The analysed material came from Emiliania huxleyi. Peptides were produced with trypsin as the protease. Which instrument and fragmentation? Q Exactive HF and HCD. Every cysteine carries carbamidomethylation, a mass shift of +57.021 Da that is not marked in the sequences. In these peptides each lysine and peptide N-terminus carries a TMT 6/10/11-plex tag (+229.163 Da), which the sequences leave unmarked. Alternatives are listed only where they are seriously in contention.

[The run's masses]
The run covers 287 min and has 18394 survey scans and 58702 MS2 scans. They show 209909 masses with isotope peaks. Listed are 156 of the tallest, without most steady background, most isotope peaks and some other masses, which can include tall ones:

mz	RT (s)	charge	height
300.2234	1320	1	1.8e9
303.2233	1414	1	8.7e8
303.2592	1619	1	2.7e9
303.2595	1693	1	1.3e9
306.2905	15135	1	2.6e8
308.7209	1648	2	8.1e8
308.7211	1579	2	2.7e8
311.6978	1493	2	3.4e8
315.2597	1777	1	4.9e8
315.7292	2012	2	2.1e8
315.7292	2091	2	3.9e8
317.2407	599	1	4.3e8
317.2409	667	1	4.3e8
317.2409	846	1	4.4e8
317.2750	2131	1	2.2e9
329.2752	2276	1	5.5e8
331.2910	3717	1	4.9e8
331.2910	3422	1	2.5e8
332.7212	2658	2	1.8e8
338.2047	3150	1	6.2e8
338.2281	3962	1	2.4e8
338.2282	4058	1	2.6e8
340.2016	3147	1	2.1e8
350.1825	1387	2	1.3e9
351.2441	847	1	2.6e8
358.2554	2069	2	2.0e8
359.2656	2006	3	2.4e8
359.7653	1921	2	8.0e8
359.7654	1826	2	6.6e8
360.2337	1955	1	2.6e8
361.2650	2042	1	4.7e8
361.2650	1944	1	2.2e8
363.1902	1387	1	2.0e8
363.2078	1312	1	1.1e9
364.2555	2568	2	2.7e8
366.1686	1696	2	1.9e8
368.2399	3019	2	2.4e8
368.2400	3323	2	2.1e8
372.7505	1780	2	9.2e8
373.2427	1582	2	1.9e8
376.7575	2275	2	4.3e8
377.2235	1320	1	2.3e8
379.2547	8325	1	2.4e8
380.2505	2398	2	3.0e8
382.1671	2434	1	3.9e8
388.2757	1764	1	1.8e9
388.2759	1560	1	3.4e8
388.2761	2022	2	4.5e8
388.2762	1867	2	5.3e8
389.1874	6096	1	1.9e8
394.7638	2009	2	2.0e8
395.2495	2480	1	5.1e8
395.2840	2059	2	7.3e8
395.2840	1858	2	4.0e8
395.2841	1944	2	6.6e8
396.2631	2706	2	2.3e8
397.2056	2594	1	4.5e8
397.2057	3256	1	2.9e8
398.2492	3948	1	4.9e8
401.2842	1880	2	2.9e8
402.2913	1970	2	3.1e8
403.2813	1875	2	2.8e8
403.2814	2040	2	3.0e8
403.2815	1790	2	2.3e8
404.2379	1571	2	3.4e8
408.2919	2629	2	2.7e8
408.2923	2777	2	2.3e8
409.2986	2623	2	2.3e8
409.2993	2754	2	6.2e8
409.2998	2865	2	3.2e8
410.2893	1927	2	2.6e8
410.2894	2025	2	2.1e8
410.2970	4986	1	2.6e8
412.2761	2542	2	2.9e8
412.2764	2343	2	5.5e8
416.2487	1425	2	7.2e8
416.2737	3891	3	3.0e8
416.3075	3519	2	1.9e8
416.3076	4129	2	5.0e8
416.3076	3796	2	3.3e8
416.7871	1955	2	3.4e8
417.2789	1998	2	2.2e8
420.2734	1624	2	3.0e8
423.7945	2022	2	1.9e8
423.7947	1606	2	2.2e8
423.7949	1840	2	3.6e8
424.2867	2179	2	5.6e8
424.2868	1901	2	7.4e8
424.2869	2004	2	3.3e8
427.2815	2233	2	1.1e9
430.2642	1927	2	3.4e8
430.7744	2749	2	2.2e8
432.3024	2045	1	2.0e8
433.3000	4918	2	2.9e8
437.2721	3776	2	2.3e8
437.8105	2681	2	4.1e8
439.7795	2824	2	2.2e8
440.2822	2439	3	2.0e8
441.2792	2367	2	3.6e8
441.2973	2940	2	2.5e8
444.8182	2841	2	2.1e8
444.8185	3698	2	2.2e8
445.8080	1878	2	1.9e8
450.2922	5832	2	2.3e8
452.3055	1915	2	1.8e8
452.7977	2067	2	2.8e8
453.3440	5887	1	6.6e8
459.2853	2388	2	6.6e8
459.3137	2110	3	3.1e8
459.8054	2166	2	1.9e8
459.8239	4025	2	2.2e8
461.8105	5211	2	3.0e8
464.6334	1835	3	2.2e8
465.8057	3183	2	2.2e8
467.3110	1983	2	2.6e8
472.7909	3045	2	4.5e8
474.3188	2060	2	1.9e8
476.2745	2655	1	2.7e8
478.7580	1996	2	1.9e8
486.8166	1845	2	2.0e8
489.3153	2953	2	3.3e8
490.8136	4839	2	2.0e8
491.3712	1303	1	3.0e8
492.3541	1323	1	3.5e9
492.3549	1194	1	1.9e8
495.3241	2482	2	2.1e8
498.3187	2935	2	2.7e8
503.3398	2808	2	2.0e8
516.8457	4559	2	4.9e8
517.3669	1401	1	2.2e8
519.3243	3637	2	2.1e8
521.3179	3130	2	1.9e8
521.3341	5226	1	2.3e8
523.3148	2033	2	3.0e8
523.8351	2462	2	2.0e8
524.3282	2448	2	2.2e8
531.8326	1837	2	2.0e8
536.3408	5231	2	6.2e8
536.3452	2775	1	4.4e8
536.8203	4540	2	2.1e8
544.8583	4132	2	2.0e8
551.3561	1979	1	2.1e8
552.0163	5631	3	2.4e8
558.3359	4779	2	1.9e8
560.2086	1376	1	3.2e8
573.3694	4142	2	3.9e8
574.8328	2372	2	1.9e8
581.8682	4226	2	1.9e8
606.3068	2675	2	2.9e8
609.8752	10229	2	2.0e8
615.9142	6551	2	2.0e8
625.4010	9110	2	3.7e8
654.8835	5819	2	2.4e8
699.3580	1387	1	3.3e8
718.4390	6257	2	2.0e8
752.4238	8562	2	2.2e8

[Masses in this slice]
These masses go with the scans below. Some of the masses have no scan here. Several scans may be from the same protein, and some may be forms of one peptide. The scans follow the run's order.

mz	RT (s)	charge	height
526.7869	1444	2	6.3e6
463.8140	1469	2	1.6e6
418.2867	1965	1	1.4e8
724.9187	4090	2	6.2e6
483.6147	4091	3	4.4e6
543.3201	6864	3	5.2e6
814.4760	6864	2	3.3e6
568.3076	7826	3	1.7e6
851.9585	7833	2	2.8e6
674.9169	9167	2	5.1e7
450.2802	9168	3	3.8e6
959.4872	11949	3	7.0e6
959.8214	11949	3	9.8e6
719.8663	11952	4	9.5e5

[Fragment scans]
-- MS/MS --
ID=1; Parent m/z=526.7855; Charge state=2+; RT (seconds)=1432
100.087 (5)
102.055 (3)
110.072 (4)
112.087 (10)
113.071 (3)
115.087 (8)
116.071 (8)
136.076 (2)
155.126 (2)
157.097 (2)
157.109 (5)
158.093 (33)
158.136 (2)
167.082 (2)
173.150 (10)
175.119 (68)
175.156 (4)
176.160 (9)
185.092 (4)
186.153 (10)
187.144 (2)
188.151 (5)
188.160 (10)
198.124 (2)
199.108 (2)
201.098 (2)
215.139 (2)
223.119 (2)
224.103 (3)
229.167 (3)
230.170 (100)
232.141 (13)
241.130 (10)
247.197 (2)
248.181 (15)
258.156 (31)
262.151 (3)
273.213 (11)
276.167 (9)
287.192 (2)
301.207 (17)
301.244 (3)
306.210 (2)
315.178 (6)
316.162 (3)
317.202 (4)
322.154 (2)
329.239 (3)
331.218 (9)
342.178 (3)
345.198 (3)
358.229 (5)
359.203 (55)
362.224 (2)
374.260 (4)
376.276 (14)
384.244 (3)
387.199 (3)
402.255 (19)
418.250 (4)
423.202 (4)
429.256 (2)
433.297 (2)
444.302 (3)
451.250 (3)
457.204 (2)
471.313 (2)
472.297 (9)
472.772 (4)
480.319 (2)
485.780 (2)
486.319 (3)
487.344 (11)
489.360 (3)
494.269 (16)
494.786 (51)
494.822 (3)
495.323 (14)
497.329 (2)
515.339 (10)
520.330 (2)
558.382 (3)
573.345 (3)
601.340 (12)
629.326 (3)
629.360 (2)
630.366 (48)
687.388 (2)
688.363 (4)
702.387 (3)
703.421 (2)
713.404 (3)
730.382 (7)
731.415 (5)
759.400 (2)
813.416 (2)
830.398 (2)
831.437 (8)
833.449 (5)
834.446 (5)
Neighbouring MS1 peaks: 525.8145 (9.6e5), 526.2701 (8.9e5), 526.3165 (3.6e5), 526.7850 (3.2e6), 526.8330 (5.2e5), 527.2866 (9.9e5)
Possible sequences:
1. ATIDTM(ox)R (0.80)
Identified fragments: imm R-17 = 112.087; y1-18 = 157.109; y1-17 = 158.093; y1 = 175.119; cleaved tag = 230.170; y2-64 = 258.156; a1 = 273.213; b1 = 301.207; y2 = 322.154; y3-64 = 359.203; a2 = 374.260; b2-18 = 384.244; b2 = 402.255; y3 = 423.202; a3 = 487.344; precursor-64^2 = 494.786; b3-18 = 497.329; b3 = 515.339; b4 = 630.366; y6-64 = 688.363; a5 = 703.421; b5-18 = 713.404; b5 = 731.415

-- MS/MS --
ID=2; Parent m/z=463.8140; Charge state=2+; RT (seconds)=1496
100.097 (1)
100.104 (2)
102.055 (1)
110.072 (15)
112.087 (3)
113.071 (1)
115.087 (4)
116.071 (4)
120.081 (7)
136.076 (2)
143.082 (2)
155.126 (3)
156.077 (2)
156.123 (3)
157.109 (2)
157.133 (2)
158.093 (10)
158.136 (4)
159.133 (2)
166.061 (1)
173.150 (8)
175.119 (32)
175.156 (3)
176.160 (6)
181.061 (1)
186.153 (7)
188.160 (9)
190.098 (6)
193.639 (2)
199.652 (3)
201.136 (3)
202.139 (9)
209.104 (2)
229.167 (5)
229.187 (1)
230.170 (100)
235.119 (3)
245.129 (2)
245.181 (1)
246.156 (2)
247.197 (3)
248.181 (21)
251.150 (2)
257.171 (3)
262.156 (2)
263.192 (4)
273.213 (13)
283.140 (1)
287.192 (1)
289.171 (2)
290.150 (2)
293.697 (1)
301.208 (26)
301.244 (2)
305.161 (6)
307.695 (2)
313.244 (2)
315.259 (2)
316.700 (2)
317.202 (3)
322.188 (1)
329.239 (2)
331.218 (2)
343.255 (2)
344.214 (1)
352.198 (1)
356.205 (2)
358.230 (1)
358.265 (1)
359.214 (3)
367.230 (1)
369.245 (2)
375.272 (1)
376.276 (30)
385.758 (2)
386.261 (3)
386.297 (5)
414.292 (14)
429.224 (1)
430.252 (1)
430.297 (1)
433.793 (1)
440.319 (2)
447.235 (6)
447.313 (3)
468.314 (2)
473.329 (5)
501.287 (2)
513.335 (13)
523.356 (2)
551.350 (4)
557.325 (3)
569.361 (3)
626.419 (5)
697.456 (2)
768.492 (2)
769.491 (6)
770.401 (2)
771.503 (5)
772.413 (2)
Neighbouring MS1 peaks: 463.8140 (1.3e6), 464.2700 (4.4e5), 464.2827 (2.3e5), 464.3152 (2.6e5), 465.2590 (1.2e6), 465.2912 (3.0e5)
Possible sequences: no confident match

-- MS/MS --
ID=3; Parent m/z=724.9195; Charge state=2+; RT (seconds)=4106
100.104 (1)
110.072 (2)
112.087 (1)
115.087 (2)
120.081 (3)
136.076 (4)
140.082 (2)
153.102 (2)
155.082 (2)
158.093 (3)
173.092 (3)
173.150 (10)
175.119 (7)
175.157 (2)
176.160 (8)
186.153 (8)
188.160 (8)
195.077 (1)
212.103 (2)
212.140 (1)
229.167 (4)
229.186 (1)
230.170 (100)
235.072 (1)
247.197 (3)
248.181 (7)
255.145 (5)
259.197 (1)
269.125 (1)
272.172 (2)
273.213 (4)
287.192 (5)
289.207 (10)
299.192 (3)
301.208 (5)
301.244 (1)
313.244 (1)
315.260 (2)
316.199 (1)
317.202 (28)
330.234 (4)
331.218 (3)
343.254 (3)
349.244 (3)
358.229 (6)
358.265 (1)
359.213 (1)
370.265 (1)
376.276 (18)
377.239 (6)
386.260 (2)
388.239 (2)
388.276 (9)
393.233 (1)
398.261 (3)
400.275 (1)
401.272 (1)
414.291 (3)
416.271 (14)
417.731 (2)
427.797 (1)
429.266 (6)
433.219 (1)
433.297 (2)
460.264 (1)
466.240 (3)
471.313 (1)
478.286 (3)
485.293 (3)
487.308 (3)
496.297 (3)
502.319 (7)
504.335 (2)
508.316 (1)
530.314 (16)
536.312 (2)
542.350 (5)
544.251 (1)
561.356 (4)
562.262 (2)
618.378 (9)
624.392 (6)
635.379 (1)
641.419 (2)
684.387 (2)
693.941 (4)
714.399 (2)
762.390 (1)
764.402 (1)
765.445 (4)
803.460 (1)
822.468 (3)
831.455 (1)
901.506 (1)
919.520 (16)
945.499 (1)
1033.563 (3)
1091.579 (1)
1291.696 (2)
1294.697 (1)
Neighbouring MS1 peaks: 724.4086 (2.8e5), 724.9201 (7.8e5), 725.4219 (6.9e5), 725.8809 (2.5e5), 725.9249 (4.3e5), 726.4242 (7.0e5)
Possible sequences:
1. SVNPGFGGQK (0.99)
Identified fragments: imm F = 120.081; cleaved tag = 230.170; internal NPG = 269.125; a1 = 289.207; b1 = 317.202; y1-18 = 358.265; y1 = 376.276; a2 = 388.276; b2-18 = 398.261; b2 = 416.271; y7^2 = 460.264; y2-17 = 487.308; a3 = 502.319; y2 = 504.335; b3 = 530.314; internal PGFGGQ = 544.251; y3 = 561.356; y4 = 618.378; b5 = 684.387; y5 = 765.445; a6 = 803.460; y6 = 822.468; b6 = 831.455; y7 = 919.520; b8 = 945.499; y8 = 1033.563

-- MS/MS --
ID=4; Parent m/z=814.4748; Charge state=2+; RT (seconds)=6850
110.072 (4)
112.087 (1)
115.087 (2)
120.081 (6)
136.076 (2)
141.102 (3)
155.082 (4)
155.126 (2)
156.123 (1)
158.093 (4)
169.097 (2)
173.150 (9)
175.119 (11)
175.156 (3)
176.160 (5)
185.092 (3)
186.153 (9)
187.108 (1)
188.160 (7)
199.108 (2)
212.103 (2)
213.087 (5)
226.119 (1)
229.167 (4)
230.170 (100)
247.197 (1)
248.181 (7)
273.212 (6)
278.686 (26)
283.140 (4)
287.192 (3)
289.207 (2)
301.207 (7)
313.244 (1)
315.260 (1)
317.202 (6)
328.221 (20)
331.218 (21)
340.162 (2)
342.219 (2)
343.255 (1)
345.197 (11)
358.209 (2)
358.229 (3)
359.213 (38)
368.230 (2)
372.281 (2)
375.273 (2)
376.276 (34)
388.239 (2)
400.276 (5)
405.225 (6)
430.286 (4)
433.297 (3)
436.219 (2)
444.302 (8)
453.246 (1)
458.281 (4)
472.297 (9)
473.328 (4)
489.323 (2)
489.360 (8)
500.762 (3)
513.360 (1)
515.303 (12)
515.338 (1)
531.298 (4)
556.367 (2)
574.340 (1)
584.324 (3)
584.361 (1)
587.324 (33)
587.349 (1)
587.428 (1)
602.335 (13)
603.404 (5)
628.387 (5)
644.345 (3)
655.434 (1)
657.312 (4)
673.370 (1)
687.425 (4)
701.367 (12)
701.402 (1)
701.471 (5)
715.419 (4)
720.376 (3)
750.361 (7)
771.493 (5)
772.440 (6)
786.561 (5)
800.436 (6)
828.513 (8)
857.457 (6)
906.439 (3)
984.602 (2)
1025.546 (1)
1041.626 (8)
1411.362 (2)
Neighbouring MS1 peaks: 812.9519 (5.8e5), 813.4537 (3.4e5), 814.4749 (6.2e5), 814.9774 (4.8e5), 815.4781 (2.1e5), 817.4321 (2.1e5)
Possible sequences:
1. EIDGGVGPANIK (0.99)
Identified fragments: internal GPA = 226.119; cleaved tag = 230.170; internal PAN = 283.140; a1 = 331.218; internal GPAN = 340.162; b1 = 359.213; y1 = 376.276; a2 = 444.302; b2 = 472.297; y2 = 489.360; b3 = 587.324; y3 = 603.404; b4 = 644.345; a5 = 673.370; b5 = 701.367; y5 = 771.493; a6 = 772.440; b6 = 800.436; y6 = 828.513; b7 = 857.457; y8 = 984.602; b9 = 1025.546; y9 = 1041.626

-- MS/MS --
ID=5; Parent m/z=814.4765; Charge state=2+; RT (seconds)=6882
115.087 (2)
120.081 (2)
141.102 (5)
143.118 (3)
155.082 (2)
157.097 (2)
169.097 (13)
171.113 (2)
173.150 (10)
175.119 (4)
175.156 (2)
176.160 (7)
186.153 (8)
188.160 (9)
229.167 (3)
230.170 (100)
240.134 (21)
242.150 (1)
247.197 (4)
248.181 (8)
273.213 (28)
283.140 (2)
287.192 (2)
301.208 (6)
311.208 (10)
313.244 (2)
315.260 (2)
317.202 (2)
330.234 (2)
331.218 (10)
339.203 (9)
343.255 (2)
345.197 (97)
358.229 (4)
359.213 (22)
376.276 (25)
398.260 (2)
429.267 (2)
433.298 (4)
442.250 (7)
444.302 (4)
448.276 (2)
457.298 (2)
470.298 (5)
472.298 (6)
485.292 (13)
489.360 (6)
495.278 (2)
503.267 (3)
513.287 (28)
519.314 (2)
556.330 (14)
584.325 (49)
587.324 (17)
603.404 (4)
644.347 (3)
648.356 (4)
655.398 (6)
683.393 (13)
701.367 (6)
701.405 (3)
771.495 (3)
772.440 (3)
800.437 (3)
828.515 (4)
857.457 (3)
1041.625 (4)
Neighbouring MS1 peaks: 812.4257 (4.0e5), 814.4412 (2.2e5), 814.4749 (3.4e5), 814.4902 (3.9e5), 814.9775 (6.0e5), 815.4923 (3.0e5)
The same precursor as scan 4. Shared peaks include scan 4's b6, b7, y1, y2, y3, y5, y6 and y9.
Possible sequences:
1. EIDGGVGPANIK (0.99)
Identified fragments: cleaved tag = 230.170; a1 = 331.218; b1 = 359.213; y1 = 376.276; a2 = 444.302; b2 = 472.298; y2 = 489.360; b3 = 587.324; y3 = 603.404; b4 = 644.347; b5 = 701.367; y5 = 771.495; a6 = 772.440; b6 = 800.437; y6 = 828.515; b7 = 857.457; y9 = 1041.625

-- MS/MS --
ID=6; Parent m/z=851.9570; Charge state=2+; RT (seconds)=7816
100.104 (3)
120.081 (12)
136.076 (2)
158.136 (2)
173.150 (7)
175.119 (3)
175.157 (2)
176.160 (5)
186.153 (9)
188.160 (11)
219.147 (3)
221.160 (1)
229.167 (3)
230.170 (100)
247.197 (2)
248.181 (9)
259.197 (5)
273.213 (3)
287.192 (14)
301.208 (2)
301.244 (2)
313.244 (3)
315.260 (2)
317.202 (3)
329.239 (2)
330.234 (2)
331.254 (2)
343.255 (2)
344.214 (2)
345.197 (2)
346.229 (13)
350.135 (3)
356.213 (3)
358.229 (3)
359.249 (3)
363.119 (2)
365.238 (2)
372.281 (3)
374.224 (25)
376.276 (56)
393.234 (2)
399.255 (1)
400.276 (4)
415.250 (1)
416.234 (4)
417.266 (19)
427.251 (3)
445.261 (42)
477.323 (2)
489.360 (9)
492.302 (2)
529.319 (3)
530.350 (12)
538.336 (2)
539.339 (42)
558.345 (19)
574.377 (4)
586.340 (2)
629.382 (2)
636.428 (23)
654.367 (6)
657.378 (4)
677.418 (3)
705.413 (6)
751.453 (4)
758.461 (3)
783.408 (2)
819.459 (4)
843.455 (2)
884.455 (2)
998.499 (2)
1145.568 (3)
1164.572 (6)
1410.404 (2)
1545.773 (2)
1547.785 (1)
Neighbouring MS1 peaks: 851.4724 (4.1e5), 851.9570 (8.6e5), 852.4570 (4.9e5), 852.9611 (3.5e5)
Possible sequences:
1. GSAIFNTEDYK (0.99)
Identified fragments: imm F = 120.081; imm Y = 136.076; cleaved tag = 230.170; a1 = 259.197; b1 = 287.192; a2 = 346.229; b2-18 = 356.213; y1-17 = 359.249; b2 = 374.224; y1 = 376.276; a3 = 417.266; b3-18 = 427.251; b3 = 445.261; a4 = 530.350; y2 = 539.339; b4 = 558.345; y3 = 654.367; a5 = 677.418; b5 = 705.413; y4 = 783.408; b6 = 819.459; y5 = 884.455; y6 = 998.499; y7 = 1145.568; b9 = 1164.572

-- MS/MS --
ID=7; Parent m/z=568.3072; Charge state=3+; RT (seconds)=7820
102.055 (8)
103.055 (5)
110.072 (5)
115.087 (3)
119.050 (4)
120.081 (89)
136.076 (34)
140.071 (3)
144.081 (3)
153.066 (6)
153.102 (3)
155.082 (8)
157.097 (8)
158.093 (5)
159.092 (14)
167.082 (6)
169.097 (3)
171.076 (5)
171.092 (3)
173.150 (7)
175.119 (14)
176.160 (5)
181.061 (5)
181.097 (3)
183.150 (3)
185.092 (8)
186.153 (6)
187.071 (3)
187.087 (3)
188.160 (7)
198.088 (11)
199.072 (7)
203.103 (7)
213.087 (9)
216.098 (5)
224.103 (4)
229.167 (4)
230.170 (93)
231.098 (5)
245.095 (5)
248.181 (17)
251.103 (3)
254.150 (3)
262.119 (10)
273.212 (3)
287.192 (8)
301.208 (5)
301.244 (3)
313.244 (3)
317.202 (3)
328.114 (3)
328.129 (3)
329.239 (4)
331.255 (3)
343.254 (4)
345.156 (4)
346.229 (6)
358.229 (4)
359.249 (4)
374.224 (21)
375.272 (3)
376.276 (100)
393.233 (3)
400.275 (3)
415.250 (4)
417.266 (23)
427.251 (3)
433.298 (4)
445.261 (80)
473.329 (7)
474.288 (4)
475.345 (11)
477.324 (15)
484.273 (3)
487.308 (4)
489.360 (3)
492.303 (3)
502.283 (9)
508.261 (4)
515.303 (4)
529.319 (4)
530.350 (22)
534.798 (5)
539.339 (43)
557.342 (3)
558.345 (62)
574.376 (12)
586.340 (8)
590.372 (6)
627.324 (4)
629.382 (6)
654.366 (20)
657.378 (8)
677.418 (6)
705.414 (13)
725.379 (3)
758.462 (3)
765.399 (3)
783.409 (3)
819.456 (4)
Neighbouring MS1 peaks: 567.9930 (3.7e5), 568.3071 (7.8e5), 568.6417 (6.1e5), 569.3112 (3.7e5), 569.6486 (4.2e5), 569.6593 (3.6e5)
Same neutral mass as scan 6, in a different charge state and at about the same time. Shared peaks include scan 6's b3, b4, b5, b6, y1, y2, y3 and y4.
Possible sequences:
1. GSAIFNTEDYK (0.99)
Identified fragments: imm E = 102.055; imm F = 120.081; imm Y = 136.076; internal NT-18 = 198.088; internal TE-28 = 203.103; internal TE-18 = 213.087; internal NT = 216.098; cleaved tag = 230.170; internal TE = 231.098; internal FN = 262.119; b1 = 287.192; a2 = 346.229; y1-17 = 359.249; b2 = 374.224; y1 = 376.276; a3 = 417.266; b3-18 = 427.251; b3 = 445.261; a4 = 530.350; y2 = 539.339; b4 = 558.345; y3 = 654.366; a5 = 677.418; b5 = 705.414; y4-18 = 765.399; y4 = 783.409; b6 = 819.456

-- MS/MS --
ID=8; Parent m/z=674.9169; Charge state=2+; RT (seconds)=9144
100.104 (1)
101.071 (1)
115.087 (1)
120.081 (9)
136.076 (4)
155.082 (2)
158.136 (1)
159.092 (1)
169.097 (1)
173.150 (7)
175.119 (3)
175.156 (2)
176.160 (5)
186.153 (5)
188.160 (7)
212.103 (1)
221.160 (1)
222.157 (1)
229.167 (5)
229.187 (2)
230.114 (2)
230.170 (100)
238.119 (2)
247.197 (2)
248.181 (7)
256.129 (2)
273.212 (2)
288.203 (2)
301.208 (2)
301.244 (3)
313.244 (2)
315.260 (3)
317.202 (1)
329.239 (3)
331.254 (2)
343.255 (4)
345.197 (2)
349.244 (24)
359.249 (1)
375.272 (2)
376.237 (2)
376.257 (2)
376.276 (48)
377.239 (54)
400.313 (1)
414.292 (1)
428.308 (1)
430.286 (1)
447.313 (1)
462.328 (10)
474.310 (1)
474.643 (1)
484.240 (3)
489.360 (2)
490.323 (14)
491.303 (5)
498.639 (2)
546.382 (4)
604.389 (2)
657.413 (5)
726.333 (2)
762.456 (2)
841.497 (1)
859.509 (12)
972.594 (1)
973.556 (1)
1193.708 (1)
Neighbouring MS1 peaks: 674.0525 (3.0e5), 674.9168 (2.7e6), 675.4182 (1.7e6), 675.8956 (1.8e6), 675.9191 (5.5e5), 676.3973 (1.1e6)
Possible sequences:
1. FIPGTLDK (0.99)
Identified fragments: imm F = 120.081; internal PG = 155.082; cleaved tag = 230.170; internal PGT-18 = 238.119; internal PGT = 256.129; a1 = 349.244; y1-17 = 359.249; y1 = 376.276; b1 = 377.239; a2 = 462.328; internal PGTLD = 484.240; b2 = 490.323; y2 = 491.303; y3 = 604.389; y5 = 762.456; y6-18 = 841.497; y6 = 859.509; y7 = 972.594; b7 = 973.556

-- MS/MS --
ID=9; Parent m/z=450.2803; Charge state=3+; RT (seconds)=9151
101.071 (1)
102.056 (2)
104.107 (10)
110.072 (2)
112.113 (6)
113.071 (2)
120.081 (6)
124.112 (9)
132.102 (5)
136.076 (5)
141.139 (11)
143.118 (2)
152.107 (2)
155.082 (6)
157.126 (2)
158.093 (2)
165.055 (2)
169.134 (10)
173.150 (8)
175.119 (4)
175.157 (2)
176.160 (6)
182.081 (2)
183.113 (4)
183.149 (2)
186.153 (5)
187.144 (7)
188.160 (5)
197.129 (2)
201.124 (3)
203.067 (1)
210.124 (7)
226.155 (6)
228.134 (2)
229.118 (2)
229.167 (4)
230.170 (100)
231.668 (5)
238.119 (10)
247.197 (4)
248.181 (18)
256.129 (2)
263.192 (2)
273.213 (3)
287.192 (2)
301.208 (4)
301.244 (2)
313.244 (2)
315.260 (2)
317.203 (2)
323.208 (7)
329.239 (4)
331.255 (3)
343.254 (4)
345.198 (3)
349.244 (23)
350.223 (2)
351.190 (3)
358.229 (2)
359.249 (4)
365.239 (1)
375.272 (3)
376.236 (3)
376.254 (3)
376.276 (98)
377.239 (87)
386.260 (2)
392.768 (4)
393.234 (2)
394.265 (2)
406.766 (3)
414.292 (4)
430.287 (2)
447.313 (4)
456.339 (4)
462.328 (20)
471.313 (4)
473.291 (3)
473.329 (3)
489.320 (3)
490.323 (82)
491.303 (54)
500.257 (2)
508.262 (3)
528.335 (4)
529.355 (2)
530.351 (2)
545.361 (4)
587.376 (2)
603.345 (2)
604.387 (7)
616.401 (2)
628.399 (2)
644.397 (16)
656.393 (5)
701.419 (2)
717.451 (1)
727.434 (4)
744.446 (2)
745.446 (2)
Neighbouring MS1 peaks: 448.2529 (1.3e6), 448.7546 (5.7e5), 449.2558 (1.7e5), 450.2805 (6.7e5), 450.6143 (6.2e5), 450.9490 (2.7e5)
The same neutral mass as scan 8, at another charge and at about the same time. Shared peaks include scan 8's b1, b2, y1, y2 and y3.
Possible sequences:
1. FIPGTLDK (0.99)
Identified fragments: imm F = 120.081; internal PG = 155.082; internal LD-28 = 201.124; internal LD = 229.118; cleaved tag = 230.170; internal PGT-18 = 238.119; internal PGT = 256.129; a1 = 349.244; y1-17 = 359.249; y1 = 376.276; b1 = 377.239; a2 = 462.328; y2-18 = 473.291; b2 = 490.323; y2 = 491.303; b3 = 587.376; y3 = 604.387; a4 = 616.401; b4 = 644.397; a5 = 717.451; b5-18 = 727.434; y5-18 = 744.446; b5 = 745.446

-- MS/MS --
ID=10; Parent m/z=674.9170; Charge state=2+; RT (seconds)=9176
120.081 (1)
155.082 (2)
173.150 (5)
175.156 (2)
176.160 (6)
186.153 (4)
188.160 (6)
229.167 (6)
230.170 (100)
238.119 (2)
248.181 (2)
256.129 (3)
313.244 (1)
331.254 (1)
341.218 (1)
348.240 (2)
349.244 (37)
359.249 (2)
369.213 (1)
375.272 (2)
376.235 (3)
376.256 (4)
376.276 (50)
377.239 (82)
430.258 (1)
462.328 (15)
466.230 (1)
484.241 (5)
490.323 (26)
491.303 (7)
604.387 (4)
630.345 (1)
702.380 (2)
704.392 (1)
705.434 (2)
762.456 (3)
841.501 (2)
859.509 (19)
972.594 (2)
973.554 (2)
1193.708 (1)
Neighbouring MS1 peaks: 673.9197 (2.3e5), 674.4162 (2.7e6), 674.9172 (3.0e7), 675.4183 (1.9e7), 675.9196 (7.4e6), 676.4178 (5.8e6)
The same precursor as scan 8. Shared peaks include that scan's b2, b7, y1, y2, y3, y5, y6 and y7.
Possible sequences:
1. FIPGTLDK (0.99)
Identified fragments: imm F = 120.081; internal PG = 155.082; cleaved tag = 230.170; internal PGT-18 = 238.119; internal PGT = 256.129; a1 = 349.244; y1-17 = 359.249; internal IPGT = 369.213; y1 = 376.276; b1 = 377.239; y6^2 = 430.258; a2 = 462.328; internal PGTLD = 484.241; b2 = 490.323; y2 = 491.303; y3 = 604.387; y4 = 705.434; y5 = 762.456; y6-18 = 841.501; y6 = 859.509; y7 = 972.594; b7 = 973.554

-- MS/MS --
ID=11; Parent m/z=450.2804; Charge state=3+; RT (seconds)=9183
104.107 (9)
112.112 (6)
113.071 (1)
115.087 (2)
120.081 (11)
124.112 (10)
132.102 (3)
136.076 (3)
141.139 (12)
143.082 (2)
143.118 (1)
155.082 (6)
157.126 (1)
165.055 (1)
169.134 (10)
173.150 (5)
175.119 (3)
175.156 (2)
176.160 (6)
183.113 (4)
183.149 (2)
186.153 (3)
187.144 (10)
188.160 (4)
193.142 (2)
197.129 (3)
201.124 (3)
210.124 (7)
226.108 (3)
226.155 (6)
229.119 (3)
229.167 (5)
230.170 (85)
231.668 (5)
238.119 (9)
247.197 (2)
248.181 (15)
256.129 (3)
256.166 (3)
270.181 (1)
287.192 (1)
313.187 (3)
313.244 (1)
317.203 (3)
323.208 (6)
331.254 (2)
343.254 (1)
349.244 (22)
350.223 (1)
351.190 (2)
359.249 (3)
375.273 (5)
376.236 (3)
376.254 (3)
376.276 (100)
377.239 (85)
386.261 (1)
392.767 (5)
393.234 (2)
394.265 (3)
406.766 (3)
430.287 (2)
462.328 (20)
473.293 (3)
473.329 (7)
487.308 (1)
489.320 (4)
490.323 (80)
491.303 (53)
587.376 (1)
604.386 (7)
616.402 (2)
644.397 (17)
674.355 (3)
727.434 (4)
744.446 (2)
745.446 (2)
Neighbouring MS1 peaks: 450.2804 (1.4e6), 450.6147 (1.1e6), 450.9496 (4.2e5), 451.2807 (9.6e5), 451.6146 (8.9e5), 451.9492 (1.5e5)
The same neutral mass as scan 10, at another charge and at about the same time. The peaks in common include scan 10's b1, b2, y1, y2 and y3.
Possible sequences:
1. FIPGTLDK (0.99)
Identified fragments: imm F = 120.081; internal PG = 155.082; internal LD-28 = 201.124; internal LD = 229.119; cleaved tag = 230.170; internal PGT-18 = 238.119; internal PGT = 256.129; a1 = 349.244; y1-17 = 359.249; y1 = 376.276; b1 = 377.239; a2 = 462.328; y2-18 = 473.293; b2 = 490.323; y2 = 491.303; b3 = 587.376; y3 = 604.386; a4 = 616.402; b4 = 644.397; b5-18 = 727.434; y5-18 = 744.446; b5 = 745.446

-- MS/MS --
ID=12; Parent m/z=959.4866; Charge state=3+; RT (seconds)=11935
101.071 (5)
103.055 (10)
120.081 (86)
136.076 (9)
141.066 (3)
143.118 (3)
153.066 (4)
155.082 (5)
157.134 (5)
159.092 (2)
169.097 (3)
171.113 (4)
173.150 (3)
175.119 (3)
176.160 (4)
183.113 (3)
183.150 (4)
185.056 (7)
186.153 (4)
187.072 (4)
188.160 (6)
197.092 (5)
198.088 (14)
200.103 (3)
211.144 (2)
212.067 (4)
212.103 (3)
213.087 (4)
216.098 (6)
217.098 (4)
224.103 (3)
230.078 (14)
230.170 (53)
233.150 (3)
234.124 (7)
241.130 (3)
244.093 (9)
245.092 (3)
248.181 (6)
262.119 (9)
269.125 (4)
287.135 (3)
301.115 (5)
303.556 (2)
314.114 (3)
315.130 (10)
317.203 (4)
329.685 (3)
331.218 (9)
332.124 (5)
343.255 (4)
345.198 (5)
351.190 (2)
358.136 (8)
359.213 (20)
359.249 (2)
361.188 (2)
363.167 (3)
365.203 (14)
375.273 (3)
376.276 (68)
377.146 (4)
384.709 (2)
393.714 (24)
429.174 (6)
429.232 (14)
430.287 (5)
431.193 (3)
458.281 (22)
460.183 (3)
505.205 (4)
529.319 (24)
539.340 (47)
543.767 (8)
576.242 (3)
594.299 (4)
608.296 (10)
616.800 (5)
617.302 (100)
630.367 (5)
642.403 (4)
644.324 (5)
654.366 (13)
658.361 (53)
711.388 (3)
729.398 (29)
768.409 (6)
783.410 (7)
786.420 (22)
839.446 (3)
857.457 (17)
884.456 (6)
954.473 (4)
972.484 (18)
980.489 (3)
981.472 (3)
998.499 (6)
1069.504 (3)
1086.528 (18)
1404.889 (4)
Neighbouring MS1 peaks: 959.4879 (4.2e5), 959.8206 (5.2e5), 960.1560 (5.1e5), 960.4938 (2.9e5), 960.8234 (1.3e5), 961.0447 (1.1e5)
Against scan 7, this peptide measures about 1173.54 Da heavier. Recurring here: scan 7's y1, y2, y3 and y4.
Possible sequences:
1. EVAEAGADNFVAGSAIFNTEDYK (0.99)
Identified fragments: imm F = 120.081; imm Y = 136.076; internal VA-28 = 143.118; internal VA = 171.113; internal AD = 187.072; internal NT-18 = 198.088; internal AGA = 200.103; internal NT = 216.098; internal DN = 230.078; cleaved tag = 230.170; internal NF-28 = 234.124; internal GAD = 244.093; internal NF = 262.119; internal AGSA = 287.135; internal ADN = 301.115; internal AGAD = 315.130; a1 = 331.218; internal GADN = 358.136; b1 = 359.213; y1-17 = 359.249; internal NFV = 361.188; internal FNT = 363.167; y1 = 376.276; internal DNF = 377.146; a2 = 430.287; b2 = 458.281; b3 = 529.319; y2 = 539.340; a4 = 630.367; y3 = 654.366; b4 = 658.361; b5-18 = 711.388; b5 = 729.398; b6-18 = 768.409; y4 = 783.410; b6 = 786.420; b7-18 = 839.446; b7 = 857.457; y5 = 884.456; b8-18 = 954.473; b8 = 972.484; y6-18 = 980.489; y6-17 = 981.472; y6 = 998.499; b9-17 = 1069.504; b9 = 1086.528

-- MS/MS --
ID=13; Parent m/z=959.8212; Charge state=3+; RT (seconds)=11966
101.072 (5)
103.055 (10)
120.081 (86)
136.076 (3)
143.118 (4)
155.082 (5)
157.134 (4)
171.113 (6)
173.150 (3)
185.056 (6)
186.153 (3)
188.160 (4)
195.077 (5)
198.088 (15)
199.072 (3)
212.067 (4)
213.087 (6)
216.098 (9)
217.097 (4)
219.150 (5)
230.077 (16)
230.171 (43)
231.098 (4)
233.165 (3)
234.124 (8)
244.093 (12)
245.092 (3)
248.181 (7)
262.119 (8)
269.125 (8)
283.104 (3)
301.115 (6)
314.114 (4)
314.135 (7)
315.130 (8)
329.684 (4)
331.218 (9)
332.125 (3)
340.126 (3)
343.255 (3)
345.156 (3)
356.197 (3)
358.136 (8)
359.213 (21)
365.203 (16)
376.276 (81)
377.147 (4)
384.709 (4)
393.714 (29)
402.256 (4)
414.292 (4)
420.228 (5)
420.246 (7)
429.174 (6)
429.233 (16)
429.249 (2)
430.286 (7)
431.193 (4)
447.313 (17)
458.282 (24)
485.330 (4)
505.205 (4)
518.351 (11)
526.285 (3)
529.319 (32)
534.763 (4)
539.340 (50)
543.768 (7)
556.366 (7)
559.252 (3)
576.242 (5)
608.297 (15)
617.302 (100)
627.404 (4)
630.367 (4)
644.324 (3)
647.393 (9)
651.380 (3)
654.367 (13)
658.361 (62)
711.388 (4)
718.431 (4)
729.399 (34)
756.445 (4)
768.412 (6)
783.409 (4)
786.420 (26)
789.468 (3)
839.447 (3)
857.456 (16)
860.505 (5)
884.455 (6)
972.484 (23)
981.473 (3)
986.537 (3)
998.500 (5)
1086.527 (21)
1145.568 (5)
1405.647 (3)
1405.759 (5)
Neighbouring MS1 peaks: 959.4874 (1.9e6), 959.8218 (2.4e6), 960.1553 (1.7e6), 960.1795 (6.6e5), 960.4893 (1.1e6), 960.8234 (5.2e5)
Possible sequences:
1. EVAEAGADNFVAGSAIFNTEDYK isolated at M+1 (0.99)
Identified fragments: imm F = 120.081; imm Y = 136.076; internal VA-28 = 143.118; internal VA = 171.113; internal NT-18 = 198.088; internal TE-18 = 213.087; internal NT = 216.098; internal DN = 230.077; cleaved tag = 230.171; internal TE = 231.098; internal NF-28 = 234.124; internal GAD = 244.093; internal NF = 262.119; internal ADN = 301.115; internal AGAD = 315.130; a1 = 331.218; internal GADN = 358.136; b1 = 359.213; y1 = 376.276; internal DNF = 377.147; a2 = 430.286; b2 = 458.282; b3 = 529.319; y2 = 539.340; a4 = 630.367; y3 = 654.367; b4 = 658.361; b5-18 = 711.388; b5 = 729.399; b6-18 = 768.412; y4 = 783.409; b6 = 786.420; b7-18 = 839.447; b7 = 857.456; y5 = 884.455; b8 = 972.484; y6-17 = 981.473; y6 = 998.500; b9 = 1086.527; y7 = 1145.568

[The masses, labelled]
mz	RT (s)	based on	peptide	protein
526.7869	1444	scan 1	ATIDTM(ox)R (uncertain)	RPE2, if the peptide is right
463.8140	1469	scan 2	no label	-
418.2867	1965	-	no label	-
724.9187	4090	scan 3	SVNPGFGGQK	RPE2
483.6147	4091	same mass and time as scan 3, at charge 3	SVNPGFGGQK	RPE2
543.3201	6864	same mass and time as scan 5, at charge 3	EIDGGVGPANIK	RPE2
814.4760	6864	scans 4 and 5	EIDGGVGPANIK	RPE2
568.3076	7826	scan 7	GSAIFNTEDYK	RPE2
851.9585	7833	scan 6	GSAIFNTEDYK	RPE2
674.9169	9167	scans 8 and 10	FIPGTLDK	RPE2
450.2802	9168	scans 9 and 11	FIPGTLDK	RPE2
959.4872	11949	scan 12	EVAEAGADNFVAGSAIFNTEDYK	RPE2
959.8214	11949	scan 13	EVAEAGADNFVAGSAIFNTEDYK isolated at M+1	RPE2
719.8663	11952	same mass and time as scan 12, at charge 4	EVAEAGADNFVAGSAIFNTEDYK	RPE2

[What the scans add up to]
- Scans 3, 4, 5, 6, 7, 8, 9, 10, 11, 12 and 13: 5 peptides of Ribulose-phosphate 3-epimerase (RPE2, R1CZ77). These scans cover residues 169-186 and 204-238 of its 261 residues. Scan 1 may belong here too.